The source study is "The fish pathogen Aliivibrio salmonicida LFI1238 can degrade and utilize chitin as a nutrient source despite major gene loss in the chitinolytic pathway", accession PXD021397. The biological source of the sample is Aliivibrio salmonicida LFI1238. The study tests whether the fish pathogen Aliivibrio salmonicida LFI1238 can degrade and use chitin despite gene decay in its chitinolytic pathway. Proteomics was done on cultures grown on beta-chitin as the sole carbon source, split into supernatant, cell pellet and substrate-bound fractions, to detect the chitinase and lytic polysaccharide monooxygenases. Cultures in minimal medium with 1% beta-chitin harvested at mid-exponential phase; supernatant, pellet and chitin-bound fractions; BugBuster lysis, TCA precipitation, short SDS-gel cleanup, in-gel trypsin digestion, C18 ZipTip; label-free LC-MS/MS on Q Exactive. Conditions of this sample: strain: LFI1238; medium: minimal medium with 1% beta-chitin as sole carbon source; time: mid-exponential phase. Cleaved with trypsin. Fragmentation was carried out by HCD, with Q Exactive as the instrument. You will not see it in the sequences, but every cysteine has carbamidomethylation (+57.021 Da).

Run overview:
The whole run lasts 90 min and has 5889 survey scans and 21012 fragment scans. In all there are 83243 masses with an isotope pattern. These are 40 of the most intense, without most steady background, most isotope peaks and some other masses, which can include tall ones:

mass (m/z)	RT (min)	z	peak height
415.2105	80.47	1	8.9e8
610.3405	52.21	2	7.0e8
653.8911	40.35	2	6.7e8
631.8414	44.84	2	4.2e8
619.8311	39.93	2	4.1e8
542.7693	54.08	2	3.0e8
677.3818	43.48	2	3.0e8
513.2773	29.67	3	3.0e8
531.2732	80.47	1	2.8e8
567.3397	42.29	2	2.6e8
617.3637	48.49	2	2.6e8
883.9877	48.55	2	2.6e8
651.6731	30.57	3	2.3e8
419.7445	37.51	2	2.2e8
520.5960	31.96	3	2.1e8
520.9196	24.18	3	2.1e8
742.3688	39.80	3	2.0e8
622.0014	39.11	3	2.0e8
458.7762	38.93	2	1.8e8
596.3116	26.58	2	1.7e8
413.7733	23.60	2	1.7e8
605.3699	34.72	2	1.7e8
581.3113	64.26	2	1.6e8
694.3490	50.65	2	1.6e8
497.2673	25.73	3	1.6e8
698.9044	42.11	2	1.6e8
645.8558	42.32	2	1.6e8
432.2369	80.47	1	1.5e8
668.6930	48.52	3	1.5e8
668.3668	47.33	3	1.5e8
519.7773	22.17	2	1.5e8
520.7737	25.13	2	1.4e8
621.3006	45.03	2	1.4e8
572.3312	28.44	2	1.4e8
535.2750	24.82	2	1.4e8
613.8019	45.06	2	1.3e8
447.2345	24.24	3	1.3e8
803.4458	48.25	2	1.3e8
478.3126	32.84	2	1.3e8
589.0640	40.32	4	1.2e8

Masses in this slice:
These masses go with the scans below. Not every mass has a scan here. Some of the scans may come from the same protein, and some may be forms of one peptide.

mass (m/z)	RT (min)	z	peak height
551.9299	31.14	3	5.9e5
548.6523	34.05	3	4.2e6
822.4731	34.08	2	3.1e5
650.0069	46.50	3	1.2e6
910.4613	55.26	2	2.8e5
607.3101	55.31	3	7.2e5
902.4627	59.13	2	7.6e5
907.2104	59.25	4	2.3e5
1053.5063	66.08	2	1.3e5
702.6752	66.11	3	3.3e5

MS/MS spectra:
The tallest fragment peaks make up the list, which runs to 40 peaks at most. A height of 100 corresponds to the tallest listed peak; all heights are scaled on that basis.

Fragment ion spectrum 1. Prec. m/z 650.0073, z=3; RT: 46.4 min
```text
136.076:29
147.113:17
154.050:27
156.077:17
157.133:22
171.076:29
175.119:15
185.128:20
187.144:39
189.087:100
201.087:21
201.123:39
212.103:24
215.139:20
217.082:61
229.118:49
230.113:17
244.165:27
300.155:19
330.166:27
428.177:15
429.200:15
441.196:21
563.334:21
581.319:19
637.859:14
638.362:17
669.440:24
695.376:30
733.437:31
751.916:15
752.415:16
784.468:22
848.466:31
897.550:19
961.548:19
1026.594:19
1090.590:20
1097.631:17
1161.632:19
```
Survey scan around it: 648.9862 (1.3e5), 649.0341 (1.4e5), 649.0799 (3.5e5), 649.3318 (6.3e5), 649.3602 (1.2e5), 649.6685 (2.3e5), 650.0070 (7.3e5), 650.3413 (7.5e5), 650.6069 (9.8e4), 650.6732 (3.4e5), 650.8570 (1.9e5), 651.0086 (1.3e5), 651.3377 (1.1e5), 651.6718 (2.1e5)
Proposed peptide: SEQTIDLAELDAVLM[+15.9949]RK
Match probability: 0.99
Close rivals: none
Source protein: Glutathione synthetase (gshB, B6EMV4)
Peak assignments:
```text
136.076:29 <?>
147.113:17 <y1>
154.050:27 <?>
156.077:17 <?>
157.133:22 <int(LA-CO)>
171.076:29 <?>
175.119:15 <?>
185.128:20 <int(LA)>
187.144:39 <int(TI-CO)>
189.087:100 <a2>
201.087:21 <int(AE)>
201.123:39 <int(ID-CO)>
212.103:24 <int(QT-H2O)>
215.139:20 <int(TI)>
217.082:61 <b2>
229.118:49 <int(ID)>
230.113:17 <int(QT)>
244.165:27 <?>
300.155:19 <int(DLA)>
330.166:27 <int(TID)>
428.177:15 <b4-H2O>
429.200:15 <int(DLAE)>
441.196:21 <?>
563.334:21 <y4>
581.319:19 <y10^2>
637.859:14 <y11^2>
638.362:17 <y11^2 13C>
669.440:24 <y6-CH4SO>
695.376:30 <y12^2>
733.437:31 <y6>
751.916:15 <y13^2>
752.415:16 <y13^2 13C>
784.468:22 <y7-CH4SO>
848.466:31 <y7>
897.550:19 <y8-CH4SO>
961.548:19 <y8>
1026.594:19 <y9-CH4SO>
1090.590:20 <y9>
1097.631:17 <y10-CH4SO>
1161.632:19 <y10>
```

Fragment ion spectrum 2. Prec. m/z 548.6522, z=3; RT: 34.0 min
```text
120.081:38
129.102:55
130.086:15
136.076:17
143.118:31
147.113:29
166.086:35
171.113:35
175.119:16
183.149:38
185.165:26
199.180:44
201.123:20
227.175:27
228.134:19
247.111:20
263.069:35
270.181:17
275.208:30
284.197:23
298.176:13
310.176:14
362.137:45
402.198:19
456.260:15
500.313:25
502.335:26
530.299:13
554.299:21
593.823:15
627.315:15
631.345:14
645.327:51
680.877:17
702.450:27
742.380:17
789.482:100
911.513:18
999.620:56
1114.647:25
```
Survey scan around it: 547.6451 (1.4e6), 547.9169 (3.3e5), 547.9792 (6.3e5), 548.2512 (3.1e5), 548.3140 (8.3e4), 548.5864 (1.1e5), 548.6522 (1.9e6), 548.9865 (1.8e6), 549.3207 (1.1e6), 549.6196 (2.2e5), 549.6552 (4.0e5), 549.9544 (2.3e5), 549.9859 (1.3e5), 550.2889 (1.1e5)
Proposed peptide: LGIVM[+15.9949]DPISSINIKK
Match probability: 0.99
Close rivals: none
Source protein: Glutathione synthetase (gshB, B6EMV4)
Peak assignments:
```text
120.081:38 <?>
129.102:55 <y1-H2O>
130.086:15 <y1-NH3>
136.076:17 <?>
143.118:31 <a2>
147.113:29 <y1>
166.086:35 <?>
171.113:35 <b2>
175.119:16 <?>
183.149:38 <?>
185.165:26 <?>
199.180:44 <?>
201.123:20 <int(IS)>
227.175:27 <?>
228.134:19 <int(IN)>
247.111:20 <int(VM[+15.9949])>
263.069:35 <int(M[+15.9949]D)>
270.181:17 <int(GIV)>
275.208:30 <y2>
284.197:23 <b3>
298.176:13 <int(PIS)>
310.176:14 <?>
362.137:45 <int(VM[+15.9949]D)>
402.198:19 <int(SSIN)>
456.260:15 <?>
500.313:25 <y9^2>
502.335:26 <y4>
530.299:13 <b5>
554.299:21 <?>
593.823:15 <?>
627.315:15 <b6-H2O>
631.345:14 <y11^2>
645.327:51 <b6>
680.877:17 <y12^2>
702.450:27 <y6>
742.380:17 <b7>
789.482:100 <y7>
911.513:18 <?>
999.620:56 <y9>
1114.647:25 <y10>
```

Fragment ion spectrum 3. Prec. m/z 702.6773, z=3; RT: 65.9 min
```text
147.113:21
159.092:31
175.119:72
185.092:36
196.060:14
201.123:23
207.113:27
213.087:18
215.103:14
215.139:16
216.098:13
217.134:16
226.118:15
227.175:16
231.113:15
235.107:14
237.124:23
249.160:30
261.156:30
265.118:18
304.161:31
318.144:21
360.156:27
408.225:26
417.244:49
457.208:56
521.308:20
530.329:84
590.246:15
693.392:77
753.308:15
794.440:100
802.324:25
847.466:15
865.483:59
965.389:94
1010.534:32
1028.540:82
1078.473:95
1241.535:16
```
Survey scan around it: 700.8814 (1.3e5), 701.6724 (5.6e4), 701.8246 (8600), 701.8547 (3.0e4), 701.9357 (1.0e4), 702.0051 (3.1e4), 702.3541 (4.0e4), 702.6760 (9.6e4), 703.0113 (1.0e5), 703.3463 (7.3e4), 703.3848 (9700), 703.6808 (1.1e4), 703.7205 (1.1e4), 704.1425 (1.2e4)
Proposed peptide: DPPFDTEYIYATYILER
Match probability: 0.99
Close rivals: none
Source protein: Glutathione synthetase (gshB, B6EMV4)
Peak assignments:
```text
147.113:21 <?>
159.092:31 <?>
175.119:72 <y1>
185.092:36 <a2>
196.060:14 <?>
201.123:23 <?>
207.113:27 <int(YA-CO)>
213.087:18 <b2>
215.103:14 <?>
215.139:16 <?>
216.098:13 <?>
217.134:16 <?>
226.118:15 <?>
227.175:16 <int(IL)>
231.113:15 <?>
235.107:14 <int(YA)>
237.124:23 <int(TY-CO)>
249.160:30 <?>
261.156:30 <?>
265.118:18 <int(TY)>
304.161:31 <y2>
318.144:21 <?>
360.156:27 <int(PFD)>
408.225:26 <?>
417.244:49 <y3>
457.208:56 <b4>
521.308:20 <?>
530.329:84 <y4>
590.246:15 <int(PFDTE)>
693.392:77 <y5>
753.308:15 <int(PFDTEY)>
794.440:100 <y6>
802.324:25 <b7>
847.466:15 <y7-H2O>
865.483:59 <y7>
965.389:94 <b8>
1010.534:32 <y8-H2O>
1028.540:82 <y8>
1078.473:95 <b9>
1241.535:16 <b10>
```

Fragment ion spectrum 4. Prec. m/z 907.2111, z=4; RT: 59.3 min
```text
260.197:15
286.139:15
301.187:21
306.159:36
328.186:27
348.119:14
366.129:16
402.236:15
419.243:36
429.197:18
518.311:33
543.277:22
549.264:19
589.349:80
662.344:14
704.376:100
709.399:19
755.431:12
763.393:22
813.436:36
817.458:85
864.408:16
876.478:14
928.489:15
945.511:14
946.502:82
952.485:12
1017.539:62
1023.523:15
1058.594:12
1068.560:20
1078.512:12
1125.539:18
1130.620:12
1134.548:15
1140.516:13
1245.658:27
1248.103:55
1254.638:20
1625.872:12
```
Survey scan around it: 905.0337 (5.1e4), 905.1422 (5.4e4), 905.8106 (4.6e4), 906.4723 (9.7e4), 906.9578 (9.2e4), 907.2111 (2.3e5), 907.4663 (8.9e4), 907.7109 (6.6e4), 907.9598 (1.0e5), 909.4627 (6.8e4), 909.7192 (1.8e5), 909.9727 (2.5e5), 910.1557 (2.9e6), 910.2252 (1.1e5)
Proposed peptide: VVELKEDPTGWYEFKSEQTIDLAELDAVLMR selected as M+1
Match probability: 0.90
Close rivals: none
Source protein: Glutathione synthetase (gshB, B6EMV4)
Peak assignments:
```text
260.197:15 <?>
286.139:15 <int(DAV)>
301.187:21 <?>
306.159:36 <y2>
328.186:27 <b3>
348.119:14 <?>
366.129:16 <?>
402.236:15 <?>
419.243:36 <y3>
429.197:18 <int(DLAE)>
518.311:33 <y4>
543.277:22 <?>
549.264:19 <?>
589.349:80 <y5>
662.344:14 <?>
704.376:100 <y6>
709.399:19 <?>
755.431:12 <?>
763.393:22 <?>
813.436:36 <b7>
817.458:85 <y7>
864.408:16 <?>
876.478:14 <?>
928.489:15 <y8-H2O>
945.511:14 <?>
946.502:82 <y8>
952.485:12 <?>
1017.539:62 <y9>
1023.523:15 <?>
1058.594:12 <?>
1068.560:20 <b10>
1078.512:12 <?>
1125.539:18 <b19-NH3^2>
1130.620:12 <y10>
1134.548:15 <?>
1140.516:13 <?>
1245.658:27 <y11>
1248.103:55 <b21^2>
1254.638:20 <b11>
1625.872:12 <?>
```

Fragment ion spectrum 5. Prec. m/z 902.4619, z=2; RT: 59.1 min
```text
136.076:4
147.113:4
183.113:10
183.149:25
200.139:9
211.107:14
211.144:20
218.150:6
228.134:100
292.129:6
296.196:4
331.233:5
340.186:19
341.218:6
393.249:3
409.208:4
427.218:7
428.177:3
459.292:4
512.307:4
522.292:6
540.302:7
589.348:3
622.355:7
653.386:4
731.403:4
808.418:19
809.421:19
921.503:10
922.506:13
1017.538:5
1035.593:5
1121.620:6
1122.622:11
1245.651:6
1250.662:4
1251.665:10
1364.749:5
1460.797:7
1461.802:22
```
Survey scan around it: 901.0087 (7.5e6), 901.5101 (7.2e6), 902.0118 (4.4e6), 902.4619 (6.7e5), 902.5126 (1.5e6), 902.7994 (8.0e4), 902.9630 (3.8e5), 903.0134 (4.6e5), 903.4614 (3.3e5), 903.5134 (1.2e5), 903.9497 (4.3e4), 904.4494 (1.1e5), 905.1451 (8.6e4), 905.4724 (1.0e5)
Proposed peptide: SEQTIDLAELDAVLMR
Match probability: 0.60
Close rivals: none
Source protein: Glutathione synthetase (gshB, B6EMV4), if the peptide is right
Peak assignments:
```text
136.076:4 <?>
147.113:4 <?>
183.113:10 <?>
183.149:25 <?>
200.139:9 <?>
211.107:14 <?>
211.144:20 <?>
218.150:6 <?>
228.134:100 <?>
292.129:6 <?>
296.196:4 <?>
331.233:5 <?>
340.186:19 <?>
341.218:6 <?>
393.249:3 <?>
409.208:4 <?>
427.218:7 <?>
428.177:3 <b4-H2O>
459.292:4 <?>
512.307:4 <?>
522.292:6 <?>
540.302:7 <?>
589.348:3 <y5>
622.355:7 <?>
653.386:4 <?>
731.403:4 <?>
808.418:19 <?>
809.421:19 <?>
921.503:10 <?>
922.506:13 <?>
1017.538:5 <y9>
1035.593:5 <?>
1121.620:6 <?>
1122.622:11 <?>
1245.651:6 <y11>
1250.662:4 <?>
1251.665:10 <?>
1364.749:5 <?>
1460.797:7 <?>
1461.802:22 <?>
```
Further peaks fit a co-eluting peptide: LNIPLESLIGEYQLAK, charge 2, m/z 901.01; its peaks: y1 147.113; y2 218.150; b2 228.134; y3 331.233; b3 341.218; y4 459.292; y5 622.355; y7 808.418; y8 921.503; y10 1121.620; y11 1250.662; y13 1460.797

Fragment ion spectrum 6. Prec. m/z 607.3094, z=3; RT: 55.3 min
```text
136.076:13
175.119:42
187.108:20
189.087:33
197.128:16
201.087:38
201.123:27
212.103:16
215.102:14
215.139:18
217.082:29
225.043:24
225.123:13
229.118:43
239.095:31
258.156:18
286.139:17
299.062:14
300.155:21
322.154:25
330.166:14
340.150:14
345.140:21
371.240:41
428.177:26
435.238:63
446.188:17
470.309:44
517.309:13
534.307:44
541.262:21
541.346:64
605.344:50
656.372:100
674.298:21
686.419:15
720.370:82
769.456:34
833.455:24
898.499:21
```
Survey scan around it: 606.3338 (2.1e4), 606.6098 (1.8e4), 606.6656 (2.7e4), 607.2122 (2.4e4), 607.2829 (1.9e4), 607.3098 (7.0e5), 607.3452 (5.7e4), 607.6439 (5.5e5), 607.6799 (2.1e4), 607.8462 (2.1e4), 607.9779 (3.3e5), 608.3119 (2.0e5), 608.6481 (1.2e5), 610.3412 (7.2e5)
Compared with scan 1, the neutral mass is about 128.09 Da lighter. Recurring here: that scan's b2. Shifted by that mass: scan 1's y4 to 435.238 (y3 here), y6 to 605.344 (y5 here), y7 to 720.370 (y6 here), y8 to 833.455 (y7 here).
Proposed peptide: SEQTIDLAELDAVLM[+15.9949]R
Match probability: 0.99
Close rivals: none
Source protein: Glutathione synthetase (gshB, B6EMV4)
Peak assignments:
```text
136.076:13 <?>
175.119:42 <y1>
187.108:20 <?>
189.087:33 <a2>
197.128:16 <int(TI-H2O)>
201.087:38 <int(AE)>
201.123:27 <int(ID-CO)>
212.103:16 <?>
215.102:14 <?>
215.139:18 <int(TI)>
217.082:29 <b2>
225.043:24 <?>
225.123:13 <?>
229.118:43 <int(ID)>
239.095:31 <?>
258.156:18 <y2-CH4SO>
286.139:17 <int(DAV)>
299.062:14 <?>
300.155:21 <int(DLA)>
322.154:25 <y2>
330.166:14 <int(TID)>
340.150:14 <?>
345.140:21 <b3>
371.240:41 <y3-CH4SO>
428.177:26 <b4-H2O>
435.238:63 <y3>
446.188:17 <b4>
470.309:44 <y4-CH4SO>
517.309:13 <?>
534.307:44 <y4>
541.262:21 <b5-H2O>
541.346:64 <y5-CH4SO>
605.344:50 <y5>
656.372:100 <y6-CH4SO>
674.298:21 <b6>
686.419:15 <?>
720.370:82 <y6>
769.456:34 <y7-CH4SO>
833.455:24 <y7>
898.499:21 <y8-CH4SO>
```

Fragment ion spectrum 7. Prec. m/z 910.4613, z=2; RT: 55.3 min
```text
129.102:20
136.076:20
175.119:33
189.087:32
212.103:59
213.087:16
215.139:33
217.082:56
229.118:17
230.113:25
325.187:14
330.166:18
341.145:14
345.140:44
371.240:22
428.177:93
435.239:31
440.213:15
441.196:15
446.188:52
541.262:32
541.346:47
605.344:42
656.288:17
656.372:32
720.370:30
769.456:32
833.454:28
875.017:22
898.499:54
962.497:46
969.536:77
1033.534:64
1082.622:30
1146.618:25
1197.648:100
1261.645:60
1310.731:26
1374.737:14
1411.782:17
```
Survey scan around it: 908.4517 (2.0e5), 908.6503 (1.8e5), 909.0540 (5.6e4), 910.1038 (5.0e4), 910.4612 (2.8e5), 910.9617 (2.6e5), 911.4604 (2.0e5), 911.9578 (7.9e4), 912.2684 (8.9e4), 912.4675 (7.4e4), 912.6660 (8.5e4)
Same neutral mass as scan 6, at another charge and at about the same time. Shared peaks include scan 6's b2, b3, b4, y1, y3, y5, y6 and y7.
Proposed peptide: SEQTIDLAELDAVLM[+15.9949]R
Match probability: 0.99
Close rivals: none
Source protein: Glutathione synthetase (gshB, B6EMV4)
Peak assignments:
```text
129.102:20 <?>
136.076:20 <?>
175.119:33 <y1>
189.087:32 <a2>
212.103:59 <int(QT-H2O)>
213.087:16 <?>
215.139:33 <int(TI)>
217.082:56 <b2>
229.118:17 <int(ID)>
230.113:25 <int(QT)>
325.187:14 <?>
330.166:18 <int(TID)>
341.145:14 <?>
345.140:44 <b3>
371.240:22 <y3-CH4SO>
428.177:93 <b4-H2O>
435.239:31 <y3>
440.213:15 <?>
441.196:15 <?>
446.188:52 <b4>
541.262:32 <b5-H2O>
541.346:47 <y5-CH4SO>
605.344:42 <y5>
656.288:17 <b6-H2O>
656.372:32 <y6-CH4SO>
720.370:30 <y6>
769.456:32 <y7-CH4SO>
833.454:28 <y7>
875.017:22 <?>
898.499:54 <y8-CH4SO>
962.497:46 <y8>
969.536:77 <y9-CH4SO>
1033.534:64 <y9>
1082.622:30 <y10-CH4SO>
1146.618:25 <y10>
1197.648:100 <y11-CH4SO>
1261.645:60 <y11>
1310.731:26 <y12-CH4SO>
1374.737:14 <y12>
1411.782:17 <y13-CH4SO>
```

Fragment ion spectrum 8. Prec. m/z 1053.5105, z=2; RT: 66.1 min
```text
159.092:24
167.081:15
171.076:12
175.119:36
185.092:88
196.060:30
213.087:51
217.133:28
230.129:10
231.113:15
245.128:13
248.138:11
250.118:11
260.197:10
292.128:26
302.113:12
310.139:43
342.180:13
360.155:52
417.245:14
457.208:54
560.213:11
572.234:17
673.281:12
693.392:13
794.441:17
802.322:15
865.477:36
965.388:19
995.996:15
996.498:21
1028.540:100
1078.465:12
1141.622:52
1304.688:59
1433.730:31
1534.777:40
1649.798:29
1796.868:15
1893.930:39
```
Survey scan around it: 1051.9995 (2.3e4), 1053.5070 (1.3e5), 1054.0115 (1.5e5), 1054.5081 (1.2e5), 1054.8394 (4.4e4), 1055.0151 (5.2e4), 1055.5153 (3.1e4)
The same neutral mass as scan 3, in a different charge state and at about the same time. Shared peaks include scan 3's b8, b9, y1, y3, y5, y6, y7 and y8.
Proposed peptide: DPPFDTEYIYATYILER
Match probability: 0.99
Close rivals: none
Source protein: Glutathione synthetase (gshB, B6EMV4)
Peak assignments:
```text
159.092:24 <?>
167.081:15 <?>
171.076:12 <?>
175.119:36 <y1>
185.092:88 <a2>
196.060:30 <?>
213.087:51 <b2>
217.133:28 <int(PF-CO)>
230.129:10 <?>
231.113:15 <?>
245.128:13 <int(PF)>
248.138:11 <?>
250.118:11 <?>
260.197:10 <?>
292.128:26 <b3-H2O>
302.113:12 <?>
310.139:43 <b3>
342.180:13 <int(PPF)>
360.155:52 <int(PFD)>
417.245:14 <y3>
457.208:54 <b4>
560.213:11 <?>
572.234:17 <b5>
673.281:12 <b6>
693.392:13 <y5>
794.441:17 <y6>
802.322:15 <b7>
865.477:36 <y7>
965.388:19 <b8>
995.996:15 <y16^2>
996.498:21 <y16^2 13C>
1028.540:100 <y8>
1078.465:12 <b9>
1141.622:52 <y9>
1304.688:59 <y10>
1433.730:31 <y11>
1534.777:40 <y12>
1649.798:29 <y13>
1796.868:15 <y14>
1893.930:39 <y15>
```

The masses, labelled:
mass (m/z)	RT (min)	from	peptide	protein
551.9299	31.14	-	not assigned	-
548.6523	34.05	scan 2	LGIVM[+15.9949]DPISSINIKK	gshB
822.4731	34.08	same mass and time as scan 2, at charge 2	LGIVM[+15.9949]DPISSINIKK	gshB
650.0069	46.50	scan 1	SEQTIDLAELDAVLM[+15.9949]RK	gshB
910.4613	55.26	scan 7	SEQTIDLAELDAVLM[+15.9949]R	gshB
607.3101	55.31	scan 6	SEQTIDLAELDAVLM[+15.9949]R	gshB
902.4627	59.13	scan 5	SEQTIDLAELDAVLMR (uncertain)	gshB, if the peptide is right
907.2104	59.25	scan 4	VVELKEDPTGWYEFKSEQTIDLAELDAVLMR selected as M+1	gshB
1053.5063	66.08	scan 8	DPPFDTEYIYATYILER	gshB
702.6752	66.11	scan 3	DPPFDTEYIYATYILER	gshB

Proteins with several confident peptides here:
- Scans 1, 2, 3, 4, 6, 7 and 8: 5 peptides of Glutathione synthetase (gshB, B6EMV4). These scans cover residues 14-28 and 66-114 of its 328 residues. Scan 5 may belong here too.